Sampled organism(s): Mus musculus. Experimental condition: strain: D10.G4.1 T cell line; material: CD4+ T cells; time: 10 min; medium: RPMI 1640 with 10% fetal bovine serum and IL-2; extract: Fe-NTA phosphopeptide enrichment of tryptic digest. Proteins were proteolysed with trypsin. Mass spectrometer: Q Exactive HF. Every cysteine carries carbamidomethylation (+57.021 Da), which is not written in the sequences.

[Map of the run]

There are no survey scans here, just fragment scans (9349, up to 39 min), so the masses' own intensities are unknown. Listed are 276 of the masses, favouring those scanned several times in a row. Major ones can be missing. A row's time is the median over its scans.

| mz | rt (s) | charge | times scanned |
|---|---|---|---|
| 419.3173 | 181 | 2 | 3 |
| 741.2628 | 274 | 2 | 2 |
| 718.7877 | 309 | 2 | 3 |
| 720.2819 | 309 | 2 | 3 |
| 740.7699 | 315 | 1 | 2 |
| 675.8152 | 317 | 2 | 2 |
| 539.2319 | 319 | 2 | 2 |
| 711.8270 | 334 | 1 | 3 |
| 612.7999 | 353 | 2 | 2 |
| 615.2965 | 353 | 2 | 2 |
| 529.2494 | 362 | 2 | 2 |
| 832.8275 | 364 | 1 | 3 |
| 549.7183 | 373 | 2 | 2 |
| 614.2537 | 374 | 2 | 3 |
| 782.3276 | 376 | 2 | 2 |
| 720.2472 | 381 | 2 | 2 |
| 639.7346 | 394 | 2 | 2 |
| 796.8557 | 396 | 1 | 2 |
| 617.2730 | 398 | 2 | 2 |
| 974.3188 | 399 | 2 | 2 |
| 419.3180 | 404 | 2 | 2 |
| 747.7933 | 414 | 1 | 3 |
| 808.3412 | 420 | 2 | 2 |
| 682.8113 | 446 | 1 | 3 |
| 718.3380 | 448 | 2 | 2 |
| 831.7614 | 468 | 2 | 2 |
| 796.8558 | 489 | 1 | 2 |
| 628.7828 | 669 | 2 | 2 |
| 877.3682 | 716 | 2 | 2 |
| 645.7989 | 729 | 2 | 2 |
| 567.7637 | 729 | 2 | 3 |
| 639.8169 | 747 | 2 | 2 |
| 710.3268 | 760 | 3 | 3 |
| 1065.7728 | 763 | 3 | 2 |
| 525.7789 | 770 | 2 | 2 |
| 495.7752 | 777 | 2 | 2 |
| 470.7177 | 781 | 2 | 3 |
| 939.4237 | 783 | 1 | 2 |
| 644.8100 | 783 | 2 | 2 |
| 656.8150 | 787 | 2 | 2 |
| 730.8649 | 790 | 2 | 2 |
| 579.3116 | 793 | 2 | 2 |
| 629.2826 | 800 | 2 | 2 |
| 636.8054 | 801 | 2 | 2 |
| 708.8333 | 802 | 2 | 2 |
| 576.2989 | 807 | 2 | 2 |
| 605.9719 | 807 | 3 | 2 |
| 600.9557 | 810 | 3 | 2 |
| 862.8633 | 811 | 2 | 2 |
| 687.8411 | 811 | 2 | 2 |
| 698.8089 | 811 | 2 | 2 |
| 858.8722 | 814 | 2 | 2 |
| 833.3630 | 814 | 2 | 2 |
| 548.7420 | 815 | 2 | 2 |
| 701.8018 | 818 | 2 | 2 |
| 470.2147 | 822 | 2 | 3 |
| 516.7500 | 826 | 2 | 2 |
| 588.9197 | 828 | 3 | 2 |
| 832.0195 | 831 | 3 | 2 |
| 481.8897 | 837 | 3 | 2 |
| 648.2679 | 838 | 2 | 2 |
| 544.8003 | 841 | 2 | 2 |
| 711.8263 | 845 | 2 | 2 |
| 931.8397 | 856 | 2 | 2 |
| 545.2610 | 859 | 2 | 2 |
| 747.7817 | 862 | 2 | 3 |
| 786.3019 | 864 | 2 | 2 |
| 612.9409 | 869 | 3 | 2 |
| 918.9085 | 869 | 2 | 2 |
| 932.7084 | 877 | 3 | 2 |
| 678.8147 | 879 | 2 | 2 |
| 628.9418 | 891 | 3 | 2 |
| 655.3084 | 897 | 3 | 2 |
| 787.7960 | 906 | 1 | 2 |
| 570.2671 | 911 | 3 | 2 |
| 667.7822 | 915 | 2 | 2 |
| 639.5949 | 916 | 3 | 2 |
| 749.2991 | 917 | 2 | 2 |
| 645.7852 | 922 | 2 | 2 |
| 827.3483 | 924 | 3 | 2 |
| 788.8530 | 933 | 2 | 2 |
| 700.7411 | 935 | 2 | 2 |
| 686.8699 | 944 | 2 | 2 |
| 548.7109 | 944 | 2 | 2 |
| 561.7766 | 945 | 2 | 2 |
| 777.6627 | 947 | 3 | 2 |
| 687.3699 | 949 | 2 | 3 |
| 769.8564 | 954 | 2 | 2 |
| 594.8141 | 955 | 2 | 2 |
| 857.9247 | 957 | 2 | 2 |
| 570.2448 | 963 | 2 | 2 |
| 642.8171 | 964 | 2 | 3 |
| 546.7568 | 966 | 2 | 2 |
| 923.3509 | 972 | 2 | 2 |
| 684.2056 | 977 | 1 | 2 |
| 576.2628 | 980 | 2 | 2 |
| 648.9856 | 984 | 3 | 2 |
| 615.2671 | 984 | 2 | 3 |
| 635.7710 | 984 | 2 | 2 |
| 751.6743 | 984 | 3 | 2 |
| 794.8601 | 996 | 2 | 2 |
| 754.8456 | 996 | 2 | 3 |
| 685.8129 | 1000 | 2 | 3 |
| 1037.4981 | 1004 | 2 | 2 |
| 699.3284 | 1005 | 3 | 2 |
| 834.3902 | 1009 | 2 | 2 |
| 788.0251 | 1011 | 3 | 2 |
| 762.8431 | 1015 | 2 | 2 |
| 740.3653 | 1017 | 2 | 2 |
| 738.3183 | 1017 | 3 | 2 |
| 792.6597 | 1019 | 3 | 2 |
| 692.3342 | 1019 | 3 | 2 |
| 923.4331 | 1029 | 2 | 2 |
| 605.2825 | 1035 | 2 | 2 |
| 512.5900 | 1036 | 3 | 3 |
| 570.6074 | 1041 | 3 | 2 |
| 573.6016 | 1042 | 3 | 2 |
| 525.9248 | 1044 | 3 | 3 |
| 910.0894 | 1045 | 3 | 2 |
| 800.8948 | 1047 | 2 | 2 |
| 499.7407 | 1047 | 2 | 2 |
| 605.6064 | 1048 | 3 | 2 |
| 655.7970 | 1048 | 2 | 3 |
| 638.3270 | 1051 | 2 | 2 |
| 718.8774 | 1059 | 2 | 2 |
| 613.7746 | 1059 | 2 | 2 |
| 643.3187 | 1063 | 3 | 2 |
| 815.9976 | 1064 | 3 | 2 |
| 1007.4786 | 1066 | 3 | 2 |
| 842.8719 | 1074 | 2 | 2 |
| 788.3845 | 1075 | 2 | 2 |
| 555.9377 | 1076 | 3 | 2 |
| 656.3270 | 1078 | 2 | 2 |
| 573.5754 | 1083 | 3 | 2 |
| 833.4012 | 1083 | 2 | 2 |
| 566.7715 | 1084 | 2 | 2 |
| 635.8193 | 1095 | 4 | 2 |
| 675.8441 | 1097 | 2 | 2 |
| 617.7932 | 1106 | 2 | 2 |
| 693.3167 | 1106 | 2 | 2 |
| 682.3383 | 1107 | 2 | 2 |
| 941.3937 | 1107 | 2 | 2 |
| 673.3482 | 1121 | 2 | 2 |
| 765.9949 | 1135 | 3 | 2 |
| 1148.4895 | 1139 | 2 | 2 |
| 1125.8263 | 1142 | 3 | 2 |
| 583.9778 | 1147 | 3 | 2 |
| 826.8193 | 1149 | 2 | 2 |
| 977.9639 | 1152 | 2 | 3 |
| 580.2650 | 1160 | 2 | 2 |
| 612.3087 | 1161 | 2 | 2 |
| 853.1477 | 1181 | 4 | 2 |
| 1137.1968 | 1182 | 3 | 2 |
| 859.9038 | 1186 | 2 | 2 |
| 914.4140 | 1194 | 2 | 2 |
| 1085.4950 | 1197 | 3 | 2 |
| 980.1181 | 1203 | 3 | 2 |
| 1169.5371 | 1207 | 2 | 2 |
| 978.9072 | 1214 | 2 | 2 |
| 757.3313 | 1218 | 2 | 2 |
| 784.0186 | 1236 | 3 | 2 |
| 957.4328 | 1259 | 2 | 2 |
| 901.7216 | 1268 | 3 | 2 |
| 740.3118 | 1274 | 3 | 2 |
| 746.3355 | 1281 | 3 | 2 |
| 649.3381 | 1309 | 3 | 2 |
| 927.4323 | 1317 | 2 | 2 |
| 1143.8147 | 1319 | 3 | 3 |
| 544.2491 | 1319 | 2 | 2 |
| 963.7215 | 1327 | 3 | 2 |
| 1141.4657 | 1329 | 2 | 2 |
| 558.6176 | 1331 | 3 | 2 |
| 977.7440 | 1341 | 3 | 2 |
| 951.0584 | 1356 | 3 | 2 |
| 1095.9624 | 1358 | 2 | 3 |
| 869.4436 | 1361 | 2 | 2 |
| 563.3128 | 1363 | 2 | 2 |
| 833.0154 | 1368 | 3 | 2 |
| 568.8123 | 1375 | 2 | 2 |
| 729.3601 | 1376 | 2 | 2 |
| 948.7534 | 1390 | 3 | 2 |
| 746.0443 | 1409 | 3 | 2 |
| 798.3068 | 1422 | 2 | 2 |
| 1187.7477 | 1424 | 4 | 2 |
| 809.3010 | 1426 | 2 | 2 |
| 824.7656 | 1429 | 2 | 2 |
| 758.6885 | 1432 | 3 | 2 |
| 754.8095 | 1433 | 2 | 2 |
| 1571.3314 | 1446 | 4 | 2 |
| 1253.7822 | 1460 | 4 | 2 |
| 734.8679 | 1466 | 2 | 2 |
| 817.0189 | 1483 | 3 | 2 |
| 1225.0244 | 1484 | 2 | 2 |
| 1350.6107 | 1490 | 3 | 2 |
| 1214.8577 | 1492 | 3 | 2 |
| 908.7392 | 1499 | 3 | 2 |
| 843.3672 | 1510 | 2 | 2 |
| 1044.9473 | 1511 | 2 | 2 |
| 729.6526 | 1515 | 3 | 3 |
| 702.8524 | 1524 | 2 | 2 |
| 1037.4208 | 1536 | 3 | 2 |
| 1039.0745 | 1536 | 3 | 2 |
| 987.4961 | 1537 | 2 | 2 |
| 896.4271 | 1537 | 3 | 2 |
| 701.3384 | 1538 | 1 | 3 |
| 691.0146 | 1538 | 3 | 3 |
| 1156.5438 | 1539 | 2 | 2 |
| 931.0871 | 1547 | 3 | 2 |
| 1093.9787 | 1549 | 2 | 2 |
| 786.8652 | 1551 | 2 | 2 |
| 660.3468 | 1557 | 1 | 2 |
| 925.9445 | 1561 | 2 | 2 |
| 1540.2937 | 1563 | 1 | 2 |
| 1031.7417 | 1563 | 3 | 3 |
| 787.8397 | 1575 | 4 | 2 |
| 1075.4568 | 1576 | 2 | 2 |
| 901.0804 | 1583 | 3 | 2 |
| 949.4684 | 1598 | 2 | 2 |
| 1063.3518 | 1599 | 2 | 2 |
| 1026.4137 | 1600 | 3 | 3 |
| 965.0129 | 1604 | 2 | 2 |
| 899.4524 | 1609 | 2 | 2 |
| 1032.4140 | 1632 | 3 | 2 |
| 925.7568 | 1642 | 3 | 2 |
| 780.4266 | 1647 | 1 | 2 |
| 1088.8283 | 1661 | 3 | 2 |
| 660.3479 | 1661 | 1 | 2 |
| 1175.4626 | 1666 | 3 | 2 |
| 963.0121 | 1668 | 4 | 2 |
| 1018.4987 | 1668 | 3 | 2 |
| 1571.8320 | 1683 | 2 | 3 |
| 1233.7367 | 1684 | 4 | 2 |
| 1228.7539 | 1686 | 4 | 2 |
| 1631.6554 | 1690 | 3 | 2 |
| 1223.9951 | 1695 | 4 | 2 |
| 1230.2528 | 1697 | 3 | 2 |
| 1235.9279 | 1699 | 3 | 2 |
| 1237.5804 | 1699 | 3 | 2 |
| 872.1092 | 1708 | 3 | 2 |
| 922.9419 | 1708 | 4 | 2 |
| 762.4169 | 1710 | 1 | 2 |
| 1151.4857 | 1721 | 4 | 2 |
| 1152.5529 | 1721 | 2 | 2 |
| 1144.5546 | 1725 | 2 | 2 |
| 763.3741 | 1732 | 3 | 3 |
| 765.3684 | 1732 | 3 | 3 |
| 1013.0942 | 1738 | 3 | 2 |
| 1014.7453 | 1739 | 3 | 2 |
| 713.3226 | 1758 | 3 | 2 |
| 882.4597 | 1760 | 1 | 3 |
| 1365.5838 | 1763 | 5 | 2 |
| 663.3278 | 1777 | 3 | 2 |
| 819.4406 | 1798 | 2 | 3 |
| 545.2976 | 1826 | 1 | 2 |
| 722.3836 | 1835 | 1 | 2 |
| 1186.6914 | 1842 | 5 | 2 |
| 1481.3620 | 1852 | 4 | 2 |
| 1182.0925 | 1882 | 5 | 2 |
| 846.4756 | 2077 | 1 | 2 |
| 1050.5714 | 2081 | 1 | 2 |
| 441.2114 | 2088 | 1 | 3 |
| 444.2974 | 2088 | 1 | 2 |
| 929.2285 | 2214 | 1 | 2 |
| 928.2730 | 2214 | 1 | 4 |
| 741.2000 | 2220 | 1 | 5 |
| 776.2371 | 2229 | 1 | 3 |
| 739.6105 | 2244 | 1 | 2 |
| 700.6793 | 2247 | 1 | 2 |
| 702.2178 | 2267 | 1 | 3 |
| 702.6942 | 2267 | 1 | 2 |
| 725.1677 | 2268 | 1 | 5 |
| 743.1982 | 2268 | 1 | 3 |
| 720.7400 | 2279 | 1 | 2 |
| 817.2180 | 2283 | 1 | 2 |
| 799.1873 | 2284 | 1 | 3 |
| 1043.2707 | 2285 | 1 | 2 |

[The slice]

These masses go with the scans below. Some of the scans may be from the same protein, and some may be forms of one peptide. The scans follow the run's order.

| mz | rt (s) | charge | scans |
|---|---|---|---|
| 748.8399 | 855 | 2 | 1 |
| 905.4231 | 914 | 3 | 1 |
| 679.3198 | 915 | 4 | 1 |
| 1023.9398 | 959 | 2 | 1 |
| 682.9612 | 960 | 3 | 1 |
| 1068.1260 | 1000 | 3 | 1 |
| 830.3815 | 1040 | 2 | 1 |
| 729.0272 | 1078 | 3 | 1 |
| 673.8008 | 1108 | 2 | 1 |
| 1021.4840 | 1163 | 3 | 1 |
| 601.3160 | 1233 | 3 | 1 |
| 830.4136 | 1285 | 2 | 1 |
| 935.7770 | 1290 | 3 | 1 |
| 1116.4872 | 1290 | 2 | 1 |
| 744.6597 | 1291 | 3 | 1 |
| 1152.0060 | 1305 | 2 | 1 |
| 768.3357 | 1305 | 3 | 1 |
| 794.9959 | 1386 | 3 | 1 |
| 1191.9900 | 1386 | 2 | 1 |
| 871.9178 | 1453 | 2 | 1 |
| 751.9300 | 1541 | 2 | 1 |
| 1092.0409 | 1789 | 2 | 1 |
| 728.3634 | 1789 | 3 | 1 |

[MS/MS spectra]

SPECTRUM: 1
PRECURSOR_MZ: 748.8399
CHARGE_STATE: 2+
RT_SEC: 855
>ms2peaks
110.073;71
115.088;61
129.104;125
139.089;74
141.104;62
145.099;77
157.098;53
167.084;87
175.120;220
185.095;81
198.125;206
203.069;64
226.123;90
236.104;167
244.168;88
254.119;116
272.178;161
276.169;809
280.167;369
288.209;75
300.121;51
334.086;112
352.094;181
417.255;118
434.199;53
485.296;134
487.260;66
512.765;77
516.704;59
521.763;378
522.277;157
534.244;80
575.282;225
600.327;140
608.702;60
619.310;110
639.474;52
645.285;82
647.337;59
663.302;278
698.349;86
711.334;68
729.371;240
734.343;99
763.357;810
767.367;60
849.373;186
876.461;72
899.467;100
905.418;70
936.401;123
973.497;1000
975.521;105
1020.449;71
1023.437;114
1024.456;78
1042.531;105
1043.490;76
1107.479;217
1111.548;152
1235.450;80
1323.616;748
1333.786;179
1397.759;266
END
Labelled peaks: 175.120 y1 +R, 276.169 y2 +T, 575.282 y5 +PSD, 763.357 y7 +TS, 876.461 y8 +L, 973.497 y9 +P, 487.260 y9 2+, 645.285 y6-NH3, 1042.531 y10-H3PO4, 521.763 y10-H3PO4 2+, 145.099 a2, 300.121 internal-PSD, 352.094 internal-PSS(ph)
Candidate: TAPSS(ph)PLTSPSDTR
Conf.: fairly confident
Other possibilities: n/a

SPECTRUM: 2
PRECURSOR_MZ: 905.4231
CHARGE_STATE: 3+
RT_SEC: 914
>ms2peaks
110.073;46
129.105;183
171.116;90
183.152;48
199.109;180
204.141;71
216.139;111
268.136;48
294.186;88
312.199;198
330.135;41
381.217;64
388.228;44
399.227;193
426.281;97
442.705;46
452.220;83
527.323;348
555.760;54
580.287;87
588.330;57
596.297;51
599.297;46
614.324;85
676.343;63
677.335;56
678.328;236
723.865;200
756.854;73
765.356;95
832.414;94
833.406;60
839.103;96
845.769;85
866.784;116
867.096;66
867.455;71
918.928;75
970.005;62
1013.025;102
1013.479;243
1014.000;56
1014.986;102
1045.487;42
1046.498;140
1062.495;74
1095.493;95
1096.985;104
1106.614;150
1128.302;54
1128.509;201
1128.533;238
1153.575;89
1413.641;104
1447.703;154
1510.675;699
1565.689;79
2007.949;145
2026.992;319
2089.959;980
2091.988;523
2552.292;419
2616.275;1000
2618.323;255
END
Labelled peaks: 452.220 y4, 765.356 y7 +SPE, 1128.509 y10 +PEH, 1413.641 y13 +PST, 199.109 b2 +TP, 399.227 b4 +IS, 527.323 b5 +K, 129.105 y1-H2O, 442.705 y8-H2O 2+, 2089.959 y21-H3PO4, 1045.487 y21-H3PO4 2+, 294.186 b3-H2O, 381.217 b4-H2O, 833.406 b17-H2O 2+, 171.116 a2, 110.073 imm(H)
Candidate: TPISKPGVGEAS(ph)PPSTPEHSPETM(ox)GK
Conf.: fairly confident
Other possibilities: n/a

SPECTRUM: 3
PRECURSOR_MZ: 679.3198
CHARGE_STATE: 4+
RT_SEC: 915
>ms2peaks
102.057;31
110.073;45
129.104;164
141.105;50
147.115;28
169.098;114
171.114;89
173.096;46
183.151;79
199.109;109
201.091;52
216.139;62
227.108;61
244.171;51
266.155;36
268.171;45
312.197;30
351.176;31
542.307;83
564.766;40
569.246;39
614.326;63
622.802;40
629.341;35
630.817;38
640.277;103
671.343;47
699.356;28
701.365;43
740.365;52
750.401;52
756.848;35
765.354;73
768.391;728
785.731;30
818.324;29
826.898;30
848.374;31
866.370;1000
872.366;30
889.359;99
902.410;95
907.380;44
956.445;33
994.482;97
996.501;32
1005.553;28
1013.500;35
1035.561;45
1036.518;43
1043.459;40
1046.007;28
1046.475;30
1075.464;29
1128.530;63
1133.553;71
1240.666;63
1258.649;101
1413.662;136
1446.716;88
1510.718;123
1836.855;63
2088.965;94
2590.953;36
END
The same neutral mass as scan 2, at another charge and at about the same time. The peaks in common include that scan's b2, y7, y10 and y13.
Labelled peaks: 147.115 y1 +K, 351.176 y3 +M(ox)G, 765.354 y7, 902.410 y8 +H, 1128.530 y10 +PE, 564.766 y10 2+, 1413.662 y13 +PST, 1510.718 y14 +P, 199.109 b2 +TP, 312.197 b3 +I, 129.104 y1-H2O, 614.326 y6-CH4SO, 1446.716 y14-CH4SO, 866.370 y16-NH3 2+, 1836.855 y18-H3PO4, 1133.553 b23-H3PO4 2+, 171.114 a2, 102.057 imm(E), 110.073 imm(H)
Candidate: TPISKPGVGEAS(ph)PPSTPEHSPETM(ox)GK
Conf.: tentative
Other possibilities: n/a

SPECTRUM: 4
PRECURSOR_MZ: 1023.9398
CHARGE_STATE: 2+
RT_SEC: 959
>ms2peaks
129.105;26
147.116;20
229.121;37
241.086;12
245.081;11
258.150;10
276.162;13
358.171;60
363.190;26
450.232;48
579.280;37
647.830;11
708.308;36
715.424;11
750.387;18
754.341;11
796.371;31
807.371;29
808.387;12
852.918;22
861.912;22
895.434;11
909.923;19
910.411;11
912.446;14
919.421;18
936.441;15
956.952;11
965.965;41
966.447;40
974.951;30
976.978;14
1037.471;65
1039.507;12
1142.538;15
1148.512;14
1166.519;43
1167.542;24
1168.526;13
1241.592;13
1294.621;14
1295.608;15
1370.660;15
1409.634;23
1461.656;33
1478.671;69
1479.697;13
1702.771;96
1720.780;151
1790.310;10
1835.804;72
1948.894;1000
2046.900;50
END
Labelled peaks: 147.116 y1 +K, 276.162 y2 +E, 363.190 y3 +S, 708.308 y6 +EES, 807.371 y7 +V, 1037.471 y9 +TE, 1166.519 y10 +E, 1294.621 y11 +K, 1409.634 y12 +D, 229.121 b2 +ID, 258.150 y2-H2O, 1148.512 y10-H2O, 1478.671 y13-H3PO4, 796.371 y14-H3PO4 2+, 1720.780 y15-H3PO4, 1835.804 y16-H3PO4, 912.446 b8-H3PO4, 1142.538 b10-H3PO4, 1241.592 b11-H3PO4, 1370.660 b12-H3PO4, 974.951 p-H3PO4 2+
Candidate: IDEIS(ph)DKETEVEESSEK
Conf.: confident
Other possibilities: n/a

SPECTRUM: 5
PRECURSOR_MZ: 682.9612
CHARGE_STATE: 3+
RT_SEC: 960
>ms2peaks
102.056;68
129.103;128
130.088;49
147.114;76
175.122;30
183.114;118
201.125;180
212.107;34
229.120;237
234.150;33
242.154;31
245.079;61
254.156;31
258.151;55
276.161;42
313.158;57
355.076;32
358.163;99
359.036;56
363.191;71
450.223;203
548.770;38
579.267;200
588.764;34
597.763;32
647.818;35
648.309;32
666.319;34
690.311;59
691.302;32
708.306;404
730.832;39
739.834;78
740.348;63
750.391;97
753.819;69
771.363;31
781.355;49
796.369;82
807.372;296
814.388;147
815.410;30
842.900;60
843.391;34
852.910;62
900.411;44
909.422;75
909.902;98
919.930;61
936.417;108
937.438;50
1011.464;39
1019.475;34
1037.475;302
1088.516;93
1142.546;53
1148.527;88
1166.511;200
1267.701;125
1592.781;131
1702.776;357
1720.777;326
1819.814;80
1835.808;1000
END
The same neutral mass as scan 4, in a different charge state and at about the same time. Recurring here: that scan's b2, y1, y2, y3, y6, y7, y9 and y10.
Labelled peaks: 147.114 y1 +K, 276.161 y2 +E, 363.191 y3 +S, 450.223 y4 +S, 579.267 y5 +E, 708.306 y6 +E, 807.372 y7 +V, 936.417 y8 +E, 1037.475 y9 +T, 1166.511 y10 +E, 647.818 y11 2+ +K, 229.120 b2 +ID, 358.163 b3 +E, 129.103 y1-H2O, 130.088 y1-NH3, 258.151 y2-H2O, 690.311 y6-H2O, 1019.475 y9-H2O, 739.834 y13-H3PO4 2+, 796.369 y14-H3PO4 2+, 1720.777 y15-H3PO4, 1835.808 y16-H3PO4, 1142.546 b10-H3PO4, 201.125 a2, 245.079 internal-DE, 102.056 imm(E)
Candidate: IDEIS(ph)DKETEVEESSEK
Conf.: confident
Other possibilities: n/a

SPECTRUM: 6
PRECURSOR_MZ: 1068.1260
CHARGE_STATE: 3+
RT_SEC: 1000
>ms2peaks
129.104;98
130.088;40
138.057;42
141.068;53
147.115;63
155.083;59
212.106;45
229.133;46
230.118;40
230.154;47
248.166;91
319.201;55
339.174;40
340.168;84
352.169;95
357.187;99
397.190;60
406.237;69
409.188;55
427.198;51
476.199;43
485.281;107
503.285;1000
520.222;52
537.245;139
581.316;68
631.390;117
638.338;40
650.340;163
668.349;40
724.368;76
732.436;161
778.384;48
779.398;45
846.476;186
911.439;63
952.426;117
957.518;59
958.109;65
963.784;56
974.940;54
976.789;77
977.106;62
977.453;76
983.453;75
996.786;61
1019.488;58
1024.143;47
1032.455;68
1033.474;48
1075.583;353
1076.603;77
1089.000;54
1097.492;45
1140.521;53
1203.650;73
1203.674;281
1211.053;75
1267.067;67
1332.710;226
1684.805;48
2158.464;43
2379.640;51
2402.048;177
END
Labelled peaks: 147.115 y1 +K, 248.166 y2 +T, 319.201 y3 +A, 406.237 y4 +S, 503.285 y5 +P, 631.390 y6 +K, 732.436 y7 +T, 846.476 y8 +N, 1075.583 y10 +TQ, 1203.650 y12 +GA, 1332.710 y13 +E, 724.368 y14 2+ +D, 952.426 y18 2+, 427.198 b6, 668.349 b8 +QL, 911.439 b10 +QD, 129.104 y1-H2O, 130.088 y1-NH3, 230.154 y2-H2O, 485.281 y5-H2O, 957.518 y9-NH3, 983.453 y19-H3PO4 2+, 1097.492 y21-H3PO4 2+, 141.068 b2-H2O, 352.169 b5-H2O, 409.188 b6-H2O, 537.245 b7-H2O, 650.340 b8-H2O, 778.384 b9-H2O, 155.083 internal-GP, 212.106 internal-GPG, 230.118 internal-TQ, 340.168 internal-PGGQ, 581.316 internal-PGGQLQ
Candidate: GTGPGGQLQDLDCS(ph)SSDDEGATQNTKPSATK
Conf.: doubtful
Other possibilities: GTGPGGQLQDLDCSS(ph)SDDEGATQNTKPSATK, doubtful; GTGPGGQLQDLDCSSS(ph)DDEGATQNTKPSATK, doubtful
Same sequence; the site is what is uncertain.

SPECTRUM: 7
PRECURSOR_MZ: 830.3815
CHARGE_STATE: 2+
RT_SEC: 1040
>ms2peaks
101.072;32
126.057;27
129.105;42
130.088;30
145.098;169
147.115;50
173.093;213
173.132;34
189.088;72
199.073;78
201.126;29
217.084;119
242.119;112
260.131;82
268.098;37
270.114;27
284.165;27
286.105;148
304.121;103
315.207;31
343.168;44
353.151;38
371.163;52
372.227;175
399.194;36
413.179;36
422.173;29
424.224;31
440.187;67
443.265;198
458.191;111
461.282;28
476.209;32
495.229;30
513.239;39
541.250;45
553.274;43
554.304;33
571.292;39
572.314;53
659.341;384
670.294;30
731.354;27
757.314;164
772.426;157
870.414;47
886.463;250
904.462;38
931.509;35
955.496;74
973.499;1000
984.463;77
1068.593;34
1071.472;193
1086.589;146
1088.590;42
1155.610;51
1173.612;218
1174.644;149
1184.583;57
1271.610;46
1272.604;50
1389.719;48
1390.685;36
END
Labelled peaks: 147.115 y1 +K, 413.179 y3 +S(ph)V, 541.250 y5 +AG, 670.294 y6 +E, 757.314 y7 +S, 870.414 y8 +L, 984.463 y9 +N, 1071.472 y10 +S, 1184.583 y11 +I, 1271.610 y12 +S, 173.093 b2 +TA, 260.131 b3 +S, 476.209 b5 +ES, 129.105 y1-H2O, 130.088 y1-NH3, 315.207 y3-H3PO4, 372.227 y4-H3PO4, 443.265 y5-H3PO4, 572.314 y6-H3PO4, 659.341 y7-H3PO4, 772.426 y8-H3PO4, 886.463 y9-H3PO4, 973.499 y10-H3PO4, 1086.589 y11-H3PO4, 1173.612 y12-H3PO4, 1389.719 y14-H3PO4, 242.119 b3-H2O, 371.163 b4-H2O, 458.191 b5-H2O, 145.098 a2, 189.088 internal-SE-CO, 199.073 internal-SE-H2O, 201.126 internal-SI, 217.084 internal-SE, 1272.604 y12 M+1
Candidate: TASESISNLSEAGS(ph)VK
Conf.: confident
Other possibilities: n/a

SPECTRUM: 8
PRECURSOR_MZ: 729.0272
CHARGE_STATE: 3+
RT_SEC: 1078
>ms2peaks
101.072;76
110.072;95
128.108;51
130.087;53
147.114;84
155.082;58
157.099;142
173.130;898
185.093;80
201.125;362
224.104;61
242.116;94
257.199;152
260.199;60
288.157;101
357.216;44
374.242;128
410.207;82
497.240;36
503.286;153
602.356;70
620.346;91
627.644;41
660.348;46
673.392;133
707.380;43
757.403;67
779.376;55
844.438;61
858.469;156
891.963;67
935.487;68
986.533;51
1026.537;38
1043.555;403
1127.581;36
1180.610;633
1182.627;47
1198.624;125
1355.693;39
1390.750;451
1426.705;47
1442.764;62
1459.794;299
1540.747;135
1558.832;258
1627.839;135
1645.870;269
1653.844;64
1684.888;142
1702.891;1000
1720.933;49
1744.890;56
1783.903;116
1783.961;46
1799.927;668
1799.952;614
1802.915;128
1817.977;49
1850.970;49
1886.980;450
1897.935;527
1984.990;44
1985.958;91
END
Labelled peaks: 147.114 y1 +K, 260.199 y2 +L, 374.242 y3 +N, 503.286 y4 +E, 602.356 y5 +V, 673.392 y6 +A, 858.469 y8 +GQ, 986.533 y9 +Q, 1043.555 y10 +G, 1180.610 y11 +H, 1390.750 y13 +PI, 779.376 y14 2+ +S(ph), 1897.935 y18, 201.125 b2 +TV, 288.157 b3 +S, 130.087 y1-NH3, 357.216 y3-NH3, 1026.537 y10-NH3, 1558.832 y15-H3PO4, 1645.870 y16-H3PO4, 1702.891 y17-H3PO4, 1799.952 y18-H3PO4, 1886.980 y19-H3PO4, 173.130 a2, 155.082 internal-PG, 157.099 internal-SP-CO, 185.093 internal-SP, 224.104 internal-SPG-H2O, 242.116 internal-SPG, 101.072 imm(Q), 110.072 imm(H)
Candidate: TVSPGSVS(ph)PIHGQGQAVENLK
Conf.: fairly confident
Other possibilities: n/a

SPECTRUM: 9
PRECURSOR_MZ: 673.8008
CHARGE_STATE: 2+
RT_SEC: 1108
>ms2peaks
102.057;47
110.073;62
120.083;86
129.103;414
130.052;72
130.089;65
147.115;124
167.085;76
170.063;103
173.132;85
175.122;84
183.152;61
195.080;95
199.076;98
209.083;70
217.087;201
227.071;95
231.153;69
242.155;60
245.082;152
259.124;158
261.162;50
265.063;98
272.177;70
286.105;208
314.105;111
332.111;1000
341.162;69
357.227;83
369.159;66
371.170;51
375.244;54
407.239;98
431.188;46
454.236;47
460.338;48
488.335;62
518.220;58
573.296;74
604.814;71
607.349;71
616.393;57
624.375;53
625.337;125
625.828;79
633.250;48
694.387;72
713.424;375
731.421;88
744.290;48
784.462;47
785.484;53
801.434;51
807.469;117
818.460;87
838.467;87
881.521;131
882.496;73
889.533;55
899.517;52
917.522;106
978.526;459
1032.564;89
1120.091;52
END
Labelled peaks: 375.244 b3 +KVF, 616.393 b5 +LQ, 731.421 b6 +D, 917.522 b8 +SV, 130.052 y1-H2O, 332.111 y3-H3PO4, 357.227 b3-H2O, 120.083 imm(F)
Candidate: KVFLQDSVDS(ph)E
Conf.: fairly confident
Other possibilities: n/a

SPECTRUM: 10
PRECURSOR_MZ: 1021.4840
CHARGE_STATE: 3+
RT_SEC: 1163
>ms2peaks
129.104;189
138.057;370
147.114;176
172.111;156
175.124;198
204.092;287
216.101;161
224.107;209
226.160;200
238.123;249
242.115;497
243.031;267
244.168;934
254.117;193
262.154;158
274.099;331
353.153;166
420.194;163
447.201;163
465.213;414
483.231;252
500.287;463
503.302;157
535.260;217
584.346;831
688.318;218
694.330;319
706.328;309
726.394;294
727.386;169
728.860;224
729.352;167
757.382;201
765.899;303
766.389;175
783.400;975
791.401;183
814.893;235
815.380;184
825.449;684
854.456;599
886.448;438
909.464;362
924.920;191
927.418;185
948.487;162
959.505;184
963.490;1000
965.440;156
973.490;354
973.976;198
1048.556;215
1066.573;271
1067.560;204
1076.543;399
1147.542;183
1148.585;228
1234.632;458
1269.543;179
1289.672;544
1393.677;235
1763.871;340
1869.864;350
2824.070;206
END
Labelled peaks: 147.114 y1 +K, 244.168 y2 +P, 584.346 y6, 825.449 y9 +PGS, 1066.573 y12 +PGS, 694.330 y15 2+ +PGS(ph), 814.893 y18 2+ +PGS, 1869.864 y21 +PGS, 216.101 b2 +TN, 129.104 y1-H2O, 226.160 y2-H2O, 1048.556 y12-H2O, 1289.672 y15-H3PO4, 765.899 y18-H3PO4 2+, 886.448 y21-H3PO4 2+, 224.107 internal-PGS-H2O, 242.115 internal-PGS
Candidate: TNLTSQSSATSLPGSPGSPGS(ph)PGSPGSPGSVPK at M+2
Conf.: leaning
Other possibilities: TNLTSQSSATSLPGSPGSPGSPGS(ph)PGSPGSVPK at M+2, doubtful
Same sequence; the site is what is uncertain.

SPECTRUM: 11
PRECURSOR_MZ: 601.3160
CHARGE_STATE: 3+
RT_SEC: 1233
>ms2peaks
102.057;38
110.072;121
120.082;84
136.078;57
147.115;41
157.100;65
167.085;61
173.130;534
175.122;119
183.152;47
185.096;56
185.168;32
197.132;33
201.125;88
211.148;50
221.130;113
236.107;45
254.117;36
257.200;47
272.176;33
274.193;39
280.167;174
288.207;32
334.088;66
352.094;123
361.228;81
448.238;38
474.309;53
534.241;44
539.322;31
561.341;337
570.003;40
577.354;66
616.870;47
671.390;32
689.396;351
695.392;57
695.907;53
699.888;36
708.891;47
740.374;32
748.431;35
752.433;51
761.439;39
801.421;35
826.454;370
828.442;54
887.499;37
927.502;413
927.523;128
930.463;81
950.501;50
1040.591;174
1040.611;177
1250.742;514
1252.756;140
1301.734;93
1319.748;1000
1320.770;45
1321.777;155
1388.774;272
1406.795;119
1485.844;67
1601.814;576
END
Labelled peaks: 175.122 y1 +R, 274.193 y2 +V, 361.228 y3 +S, 474.309 y4 +I, 561.341 y5 +S, 689.396 y6 +Q, 826.454 y7 +H, 927.502 y8 +T, 1040.591 y9 +L, 1250.742 y11 +PL, 1601.814 y14 +PSS(ph), 801.421 y14 2+, 201.125 b2 +SL, 671.390 y6-H2O, 616.870 y11-H2O 2+, 1319.748 y12-H3PO4, 1406.795 y13-H3PO4, 752.433 y14-H3PO4 2+, 280.167 b3-H2O, 173.130 a2, 183.152 internal-LP-CO, 211.148 internal-LP, 352.094 internal-PSS(ph), 110.072 imm(H)
Candidate: SLPSS(ph)PLLTHQSISVR
Conf.: leaning
Other possibilities: SLPS(ph)SPLLTHQSISVR, doubtful
Same sequence; the site is what is uncertain.

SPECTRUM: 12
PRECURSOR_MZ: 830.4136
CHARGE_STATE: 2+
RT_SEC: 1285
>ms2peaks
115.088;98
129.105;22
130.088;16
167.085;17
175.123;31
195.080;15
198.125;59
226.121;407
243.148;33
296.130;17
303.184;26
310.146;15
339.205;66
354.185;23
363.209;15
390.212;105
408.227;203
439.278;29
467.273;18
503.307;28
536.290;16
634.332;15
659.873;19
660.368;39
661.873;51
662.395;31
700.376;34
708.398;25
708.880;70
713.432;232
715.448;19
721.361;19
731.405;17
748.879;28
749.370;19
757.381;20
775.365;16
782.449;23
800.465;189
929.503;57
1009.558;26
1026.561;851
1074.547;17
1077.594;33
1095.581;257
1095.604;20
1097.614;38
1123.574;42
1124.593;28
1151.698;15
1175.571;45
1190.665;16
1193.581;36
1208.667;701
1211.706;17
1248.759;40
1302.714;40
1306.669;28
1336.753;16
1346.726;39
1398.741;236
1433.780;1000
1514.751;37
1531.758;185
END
Labelled peaks: 390.212 y4, 713.432 y7 +PLL, 800.465 y8 +S, 929.503 y9 +E, 1026.561 y10 +P, 1531.758 y14, 226.121 b3 +GAP, 782.449 y8-H2O, 1095.581 y11-H3PO4, 1208.667 y12-H3PO4, 1433.780 y14-H3PO4, 757.381 y14-H2O 2+, 536.290 b6-H3PO4, 198.125 a3, 339.205 internal-PQL
Candidate: GAPQLS(ph)PESPLLSGAR
Conf.: confident
Other possibilities: n/a

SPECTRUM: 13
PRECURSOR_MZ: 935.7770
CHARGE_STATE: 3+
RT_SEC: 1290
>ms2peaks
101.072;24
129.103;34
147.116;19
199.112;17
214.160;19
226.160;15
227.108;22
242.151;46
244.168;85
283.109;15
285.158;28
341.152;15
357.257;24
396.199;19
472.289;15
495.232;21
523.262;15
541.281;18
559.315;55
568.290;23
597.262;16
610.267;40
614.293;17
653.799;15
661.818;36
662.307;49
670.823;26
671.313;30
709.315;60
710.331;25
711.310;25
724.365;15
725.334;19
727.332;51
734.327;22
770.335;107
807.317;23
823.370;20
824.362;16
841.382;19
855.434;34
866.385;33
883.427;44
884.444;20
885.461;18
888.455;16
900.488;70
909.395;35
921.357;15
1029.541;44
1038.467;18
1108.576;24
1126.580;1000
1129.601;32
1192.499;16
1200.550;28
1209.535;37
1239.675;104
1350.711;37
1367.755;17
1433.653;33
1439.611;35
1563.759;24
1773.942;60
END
Labelled peaks: 147.116 y1 +K, 244.168 y2 +P, 357.257 y3 +L, 472.289 y4 +D, 559.315 y5 +S, 900.488 y8 +NNL, 1029.541 y9 +E, 1126.580 y10 +P, 1239.675 y11 +L, 1367.755 y12 +Q, 129.103 y1-H2O, 226.160 y2-H2O, 1108.576 y10-H2O, 1350.711 y12-NH3, 727.332 b7-H3PO4, 841.382 b8-H3PO4, 921.357 b8-H2O, 670.823 b13-H3PO4 2+, 242.151 internal-LQ, 285.158 internal-GNL, 341.152 internal-PEN, 101.072 imm(Q)
Candidate: EGS(ph)KEDVNSQGNLQLPENNLSDLPK
Conf.: leaning
Other possibilities: EGSKEDVNS(ph)QGNLQLPENNLSDLPK, doubtful
Same sequence; the site is what is uncertain.

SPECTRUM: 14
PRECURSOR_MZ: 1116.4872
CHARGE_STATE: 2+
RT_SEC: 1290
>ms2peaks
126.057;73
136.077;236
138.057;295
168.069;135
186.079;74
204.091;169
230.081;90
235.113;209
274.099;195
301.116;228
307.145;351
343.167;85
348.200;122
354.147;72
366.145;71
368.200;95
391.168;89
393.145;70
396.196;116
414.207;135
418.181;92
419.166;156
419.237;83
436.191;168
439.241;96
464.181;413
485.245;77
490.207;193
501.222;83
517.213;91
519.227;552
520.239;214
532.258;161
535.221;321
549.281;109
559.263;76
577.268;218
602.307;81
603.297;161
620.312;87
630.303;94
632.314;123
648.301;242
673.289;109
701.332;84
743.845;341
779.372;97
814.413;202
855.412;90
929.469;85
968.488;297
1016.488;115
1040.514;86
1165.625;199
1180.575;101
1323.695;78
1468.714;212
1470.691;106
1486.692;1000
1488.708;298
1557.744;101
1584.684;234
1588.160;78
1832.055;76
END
Labelled peaks: 307.145 y2 +CK, 519.227 y4 +PD, 632.314 y5 +L, 1584.684 y14, 230.081 b3 +GGD, 393.145 b4 +Y, 464.181 b5 +A, 577.268 b6 +L, 648.301 b7 +A, 501.222 y4-H2O, 701.332 y6-H3PO4, 814.413 y7-H3PO4, 1016.488 y9-H3PO4, 559.263 y10-H3PO4 2+, 1486.692 y14-H3PO4, 743.845 y14-H3PO4 2+, 1557.744 y15-H3PO4, 779.372 y15-H3PO4 2+, 630.303 b7-H2O, 620.312 a7, 136.077 imm(Y)
Candidate: GGDYALAPGSQTSDLS(ph)LPDCK
Conf.: fairly confident
Other possibilities: n/a

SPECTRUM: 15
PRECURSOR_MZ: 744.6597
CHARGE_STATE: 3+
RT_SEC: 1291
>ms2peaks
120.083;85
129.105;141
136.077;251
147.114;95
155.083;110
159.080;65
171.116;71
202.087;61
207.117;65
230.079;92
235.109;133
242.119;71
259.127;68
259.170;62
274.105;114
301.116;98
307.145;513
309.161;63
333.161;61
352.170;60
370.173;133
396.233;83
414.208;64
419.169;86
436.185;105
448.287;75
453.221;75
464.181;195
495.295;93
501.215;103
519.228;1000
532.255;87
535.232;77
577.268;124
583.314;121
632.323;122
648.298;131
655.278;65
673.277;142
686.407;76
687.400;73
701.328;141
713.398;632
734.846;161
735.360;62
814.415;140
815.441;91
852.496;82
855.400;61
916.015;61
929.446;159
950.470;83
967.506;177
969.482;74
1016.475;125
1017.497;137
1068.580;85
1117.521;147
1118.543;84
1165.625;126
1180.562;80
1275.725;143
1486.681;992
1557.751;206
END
Same neutral mass as scan 14, at another charge and at about the same time. Recurring here: that scan's b3, b5, b6, b7, y2 and y4.
Labelled peaks: 147.114 y1 +K, 307.145 y2 +C, 519.228 y4 +PD, 230.079 b3 +GGD, 464.181 b5 +YA, 577.268 b6 +L, 648.298 b7 +A, 129.105 y1-H2O, 501.215 y4-H2O, 701.328 y6-H3PO4, 814.415 y7-H3PO4, 929.446 y8-H3PO4, 1016.475 y9-H3PO4, 1117.521 y10-H3PO4, 202.087 a3, 436.185 a5, 155.083 internal-PG, 235.109 internal-YA, 370.173 internal-PGSQ, 136.077 imm(Y)
Candidate: GGDYALAPGSQTSDLS(ph)LPDCK
Conf.: confident
Other possibilities: n/a

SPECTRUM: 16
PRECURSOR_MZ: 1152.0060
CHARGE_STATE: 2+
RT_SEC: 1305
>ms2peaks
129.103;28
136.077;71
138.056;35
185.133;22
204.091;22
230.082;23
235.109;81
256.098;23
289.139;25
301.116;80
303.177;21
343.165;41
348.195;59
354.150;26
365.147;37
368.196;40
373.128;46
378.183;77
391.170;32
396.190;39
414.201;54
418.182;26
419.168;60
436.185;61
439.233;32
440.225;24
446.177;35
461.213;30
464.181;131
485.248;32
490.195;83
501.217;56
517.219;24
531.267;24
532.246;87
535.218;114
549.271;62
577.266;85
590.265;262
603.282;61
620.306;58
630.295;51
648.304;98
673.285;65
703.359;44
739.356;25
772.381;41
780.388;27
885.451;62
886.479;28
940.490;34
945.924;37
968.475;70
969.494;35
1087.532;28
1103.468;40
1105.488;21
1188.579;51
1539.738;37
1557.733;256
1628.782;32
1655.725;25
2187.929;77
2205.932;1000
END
Relative to scan 14, the neutral mass is about 71.04 Da heavier. Recurring here: that scan's b5, b6 and b7. Moved by the same mass: that scan's y2 to 378.183 (y3 here), y4 to 590.265 (y5 here), y14 to 1655.725 (y15 here).
Labelled peaks: 378.183 y3 +CKA, 590.265 y5 +PD, 1655.725 y15, 464.181 b5, 577.266 b6 +L, 648.304 b7 +A, 885.451 y8-H3PO4, 1557.733 y15-H3PO4, 1628.782 y16-H3PO4, 630.295 b7-H2O, 436.185 a5, 549.271 a6, 620.306 a7, 348.195 internal-YAL, 501.217 internal-PDCK, 136.077 imm(Y)
Candidate: GGDYALAPGSQTSDLS(ph)LPDCKA
Conf.: fairly confident
Other possibilities: n/a

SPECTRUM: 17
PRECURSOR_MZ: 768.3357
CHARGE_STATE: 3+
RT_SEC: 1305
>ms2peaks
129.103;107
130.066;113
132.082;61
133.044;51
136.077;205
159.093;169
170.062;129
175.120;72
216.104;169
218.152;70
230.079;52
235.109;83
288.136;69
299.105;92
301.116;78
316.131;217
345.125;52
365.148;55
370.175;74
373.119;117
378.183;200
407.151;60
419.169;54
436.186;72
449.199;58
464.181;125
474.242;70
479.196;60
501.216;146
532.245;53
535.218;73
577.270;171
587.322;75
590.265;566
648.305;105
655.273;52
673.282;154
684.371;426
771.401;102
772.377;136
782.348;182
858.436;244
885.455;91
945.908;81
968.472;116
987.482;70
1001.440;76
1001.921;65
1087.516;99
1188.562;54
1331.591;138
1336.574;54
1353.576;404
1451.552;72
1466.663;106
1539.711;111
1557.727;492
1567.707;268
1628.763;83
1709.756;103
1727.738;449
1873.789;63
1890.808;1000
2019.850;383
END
Same neutral mass as scan 16, at another charge and at about the same time. Recurring here: scan 16's b5, b6, b7, y3 and y5.
Labelled peaks: 218.152 y2 +KA, 378.183 y3 +C, 590.265 y5 +PD, 230.079 b3 +GGD, 464.181 b5 +YA, 577.270 b6 +L, 648.305 b7 +A, 772.377 y7-H3PO4, 885.455 y8-H3PO4, 1087.516 y10-H3PO4, 1188.562 y11-H3PO4, 1557.727 y15-H3PO4, 1628.763 y16-H3PO4, 436.186 a5, 370.175 internal-PGSQ, 373.119 internal-PDC, 501.216 internal-PDCK, 133.044 imm(C(cam)), 136.077 imm(Y)
Candidate: GGDYALAPGSQTSDLS(ph)LPDCKA
Conf.: fairly confident
Other possibilities: n/a

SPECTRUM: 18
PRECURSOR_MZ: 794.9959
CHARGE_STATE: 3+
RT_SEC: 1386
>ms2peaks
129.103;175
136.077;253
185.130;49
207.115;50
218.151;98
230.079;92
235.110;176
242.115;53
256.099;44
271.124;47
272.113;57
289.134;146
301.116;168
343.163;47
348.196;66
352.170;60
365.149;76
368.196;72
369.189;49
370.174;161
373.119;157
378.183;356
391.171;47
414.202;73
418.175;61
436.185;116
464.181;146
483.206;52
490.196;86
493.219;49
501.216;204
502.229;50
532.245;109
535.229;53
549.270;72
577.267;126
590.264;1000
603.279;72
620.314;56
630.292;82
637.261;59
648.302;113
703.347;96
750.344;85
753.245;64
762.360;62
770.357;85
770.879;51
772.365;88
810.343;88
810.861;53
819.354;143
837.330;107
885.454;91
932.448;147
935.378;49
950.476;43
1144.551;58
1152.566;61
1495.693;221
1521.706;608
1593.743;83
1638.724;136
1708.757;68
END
Labelled peaks: 218.151 y2 +KA, 378.183 y3 +C, 590.264 y5 +PD, 703.347 y6 +L, 230.079 b3 +GGD, 464.181 b5 +YA, 577.267 b6 +L, 648.302 b7 +A, 772.365 y7-H3PO4, 885.454 y8-H3PO4, 819.354 y15-H3PO4 2+, 630.292 b7-H2O, 436.185 a5, 549.270 a6, 242.115 internal-PGS, 348.196 internal-YAL, 370.174 internal-PGSQ, 373.119 internal-PDC, 501.216 internal-PDCK, 136.077 imm(Y)
Candidate: GGDYALAPGSQTS(ph)DLS(ph)LPDCKA
Conf.: doubtful
Other possibilities: GGDYALAPGSQT(ph)SDLS(ph)LPDCKA, doubtful; GGDYALAPGS(ph)QTSDLS(ph)LPDCKA, doubtful
Same sequence; the site is what is uncertain.

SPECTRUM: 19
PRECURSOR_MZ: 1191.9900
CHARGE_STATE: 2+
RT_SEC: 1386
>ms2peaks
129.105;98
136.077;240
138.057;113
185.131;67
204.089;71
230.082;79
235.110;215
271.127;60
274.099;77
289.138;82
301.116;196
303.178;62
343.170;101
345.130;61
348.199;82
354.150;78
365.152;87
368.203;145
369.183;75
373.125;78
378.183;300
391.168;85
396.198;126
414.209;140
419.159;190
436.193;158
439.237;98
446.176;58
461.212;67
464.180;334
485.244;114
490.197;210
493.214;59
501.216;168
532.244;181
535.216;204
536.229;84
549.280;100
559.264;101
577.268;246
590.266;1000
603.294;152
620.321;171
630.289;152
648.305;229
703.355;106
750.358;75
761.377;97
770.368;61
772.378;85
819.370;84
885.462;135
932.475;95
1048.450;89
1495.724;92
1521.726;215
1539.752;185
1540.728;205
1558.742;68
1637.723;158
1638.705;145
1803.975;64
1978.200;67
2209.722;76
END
Labelled peaks: 378.183 y3 +CKA, 493.214 y4 +D, 590.266 y5 +P, 703.355 y6 +L, 230.082 b3 +GGD, 464.180 b5 +YA, 577.268 b6 +L, 648.305 b7 +A, 772.378 y7-H3PO4, 885.462 y8-H3PO4, 1637.723 y15-H3PO4, 819.370 y15-H3PO4 2+, 446.176 b5-H2O, 559.264 b6-H2O, 630.289 b7-H2O, 501.216 internal-PDCK, 136.077 imm(Y)
Candidate: GGDYALAPGS(ph)QTSDLS(ph)LPDCKA
Conf.: tentative
Other possibilities: GGDYALAPGSQTS(ph)DLS(ph)LPDCKA, doubtful; GGDYALAPGSQT(ph)SDLS(ph)LPDCKA, doubtful
Same sequence; the site is what is uncertain.

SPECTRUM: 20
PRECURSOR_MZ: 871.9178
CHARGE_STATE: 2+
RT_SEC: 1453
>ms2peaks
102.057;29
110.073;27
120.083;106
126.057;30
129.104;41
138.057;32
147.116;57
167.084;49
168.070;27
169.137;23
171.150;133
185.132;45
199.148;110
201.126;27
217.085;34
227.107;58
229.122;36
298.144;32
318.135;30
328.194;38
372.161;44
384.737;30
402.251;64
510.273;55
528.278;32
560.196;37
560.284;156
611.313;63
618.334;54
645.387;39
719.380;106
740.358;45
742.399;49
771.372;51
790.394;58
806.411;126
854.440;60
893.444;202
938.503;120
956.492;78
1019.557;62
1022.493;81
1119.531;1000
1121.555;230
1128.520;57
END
Labelled peaks: none made
Candidate: none found

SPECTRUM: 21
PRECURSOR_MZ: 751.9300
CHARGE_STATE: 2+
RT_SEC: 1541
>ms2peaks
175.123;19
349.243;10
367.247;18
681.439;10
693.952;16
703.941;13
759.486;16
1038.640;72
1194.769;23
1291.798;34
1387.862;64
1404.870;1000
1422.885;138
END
Labelled peaks: 759.486 y7, 367.247 b3 +IPR, 1038.640 y10-H3PO4, 1291.798 y12-H3PO4
Candidate: IPRPLS(ph)LIGSTLR
Conf.: tentative
Other possibilities: IPRPLSLIGS(ph)TLR, doubtful; IPRPLSLIGST(ph)LR, doubtful
Same sequence; the site is what is uncertain.

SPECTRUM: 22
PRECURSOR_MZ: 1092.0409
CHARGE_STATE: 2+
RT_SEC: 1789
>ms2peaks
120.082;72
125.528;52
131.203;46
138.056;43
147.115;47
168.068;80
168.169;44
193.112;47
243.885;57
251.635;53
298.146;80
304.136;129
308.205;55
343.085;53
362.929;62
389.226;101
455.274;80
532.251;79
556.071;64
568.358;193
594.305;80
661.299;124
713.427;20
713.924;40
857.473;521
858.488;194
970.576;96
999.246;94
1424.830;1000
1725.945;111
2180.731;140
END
Labelled peaks: 147.115 y1 +K, 857.473 y8, 970.576 y9 +I, 1424.830 y13, 532.251 b5-H3PO4, 120.082 imm(F)
Candidate: S(ph)FSLDEPPLFIPDNIATVK
Conf.: tentative
Other possibilities: SFS(ph)LDEPPLFIPDNIATVK, doubtful
Same sequence; the site is what is uncertain.

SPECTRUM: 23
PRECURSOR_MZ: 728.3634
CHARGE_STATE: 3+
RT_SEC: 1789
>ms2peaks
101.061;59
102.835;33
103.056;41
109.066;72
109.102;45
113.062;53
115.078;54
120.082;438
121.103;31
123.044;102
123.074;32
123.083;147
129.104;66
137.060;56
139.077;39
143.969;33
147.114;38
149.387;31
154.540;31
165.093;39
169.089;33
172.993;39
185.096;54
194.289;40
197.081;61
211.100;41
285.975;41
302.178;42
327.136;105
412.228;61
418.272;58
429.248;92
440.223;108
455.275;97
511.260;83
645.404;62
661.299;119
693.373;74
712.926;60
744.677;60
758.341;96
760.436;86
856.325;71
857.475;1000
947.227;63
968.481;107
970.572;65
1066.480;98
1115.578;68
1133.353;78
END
Labelled peaks: 147.114 y1 +K, 418.272 y4 +ATV, 645.404 y6 +NI, 760.436 y7 +D, 429.248 y8 2+ +P, 970.572 y9 +I, 712.926 y13 2+, 856.325 b7, 129.104 y1-H2O, 661.299 b6-H3PO4, 758.341 b7-H3PO4, 968.481 b9-H3PO4, 327.136 internal-PDN, 440.223 internal-IPDN, 455.275 internal-PPLF, 511.260 internal-PDNIA, 120.082 imm(F)
Candidate: S(ph)FSLDEPPLFIPDNIATVK
Conf.: tentative
Other possibilities: SFS(ph)LDEPPLFIPDNIATVK, doubtful
Same sequence; the site is what is uncertain.

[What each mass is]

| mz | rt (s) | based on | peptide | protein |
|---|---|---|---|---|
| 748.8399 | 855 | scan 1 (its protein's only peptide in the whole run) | TAPSS(ph)PLTSPSDTR | Tex2 (rests on one peptide) |
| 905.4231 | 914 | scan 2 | TPISKPGVGEAS(ph)PPSTPEHSPETM(ox)GK | Crybg1 |
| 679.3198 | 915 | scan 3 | TPISKPGVGEAS(ph)PPSTPEHSPETM(ox)GK (uncertain) | Crybg1, if the peptide is right |
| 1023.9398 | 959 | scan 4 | IDEIS(ph)DKETEVEESSEK | Fnbp4 |
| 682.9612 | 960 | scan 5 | IDEIS(ph)DKETEVEESSEK | Fnbp4 |
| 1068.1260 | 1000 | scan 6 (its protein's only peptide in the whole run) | GTGPGGQLQDLDCS(ph)SSDDEGATQNTKPSATK (site uncertain) | Srpra (rests on one peptide) |
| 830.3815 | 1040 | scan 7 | TASESISNLSEAGS(ph)VK | Clip1 |
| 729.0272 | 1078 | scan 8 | TVSPGSVS(ph)PIHGQGQAVENLK | Itsn2 |
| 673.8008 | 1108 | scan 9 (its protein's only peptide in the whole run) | KVFLQDSVDS(ph)E | Gm12250 (rests on one peptide) |
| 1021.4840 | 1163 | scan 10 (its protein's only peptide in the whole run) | TNLTSQSSATSLPGSPGSPGS(ph)PGSPGSPGSVPK at M+2 (site uncertain) | Ppp4r3a (rests on one peptide) |
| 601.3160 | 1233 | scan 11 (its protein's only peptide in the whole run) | SLPSS(ph)PLLTHQSISVR (site uncertain) | Tanc2 (rests on one peptide) |
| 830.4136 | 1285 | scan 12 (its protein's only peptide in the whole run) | GAPQLS(ph)PESPLLSGAR | Mlx (rests on one peptide) |
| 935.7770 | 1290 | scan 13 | EGS(ph)KEDVNSQGNLQLPENNLSDLPK (site uncertain) | Crybg1 |
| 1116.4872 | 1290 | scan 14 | GGDYALAPGSQTSDLS(ph)LPDCK | H2-K1 |
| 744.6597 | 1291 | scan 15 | GGDYALAPGSQTSDLS(ph)LPDCK | H2-K1 |
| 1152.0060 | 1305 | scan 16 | GGDYALAPGSQTSDLS(ph)LPDCKA | H2-K1 |
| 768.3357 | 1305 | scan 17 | GGDYALAPGSQTSDLS(ph)LPDCKA | H2-K1 |
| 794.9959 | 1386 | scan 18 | GGDYALAPGSQTS(ph)DLS(ph)LPDCKA (site uncertain) | H2-K1 |
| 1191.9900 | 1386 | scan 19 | GGDYALAPGS(ph)QTSDLS(ph)LPDCKA (site uncertain) | H2-K1 |
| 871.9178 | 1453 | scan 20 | unknown | - |
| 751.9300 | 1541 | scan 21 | IPRPLS(ph)LIGSTLR (site uncertain) | Dock10 |
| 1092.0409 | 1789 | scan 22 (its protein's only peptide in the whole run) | S(ph)FSLDEPPLFIPDNIATVK (site uncertain) | Phf3 (rests on one peptide) |
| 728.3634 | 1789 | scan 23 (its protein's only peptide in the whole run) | S(ph)FSLDEPPLFIPDNIATVK (site uncertain) | Phf3 (rests on one peptide) |

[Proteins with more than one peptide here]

- Scans 2 and 13: 2 peptides of Crystallin beta-gamma domain containing 1 (Crybg1, A0A0G2JG52). These scans cover residues 870-895 and 1280-1304 of its 2065 residues. Scan 3 may belong here too.
- Scans 14, 15, 16, 17, 18 and 19: 2 peptides of MHC H-2K antigen (H2-K1, Q31141). These scans cover residues 339-360 of its 360 residues.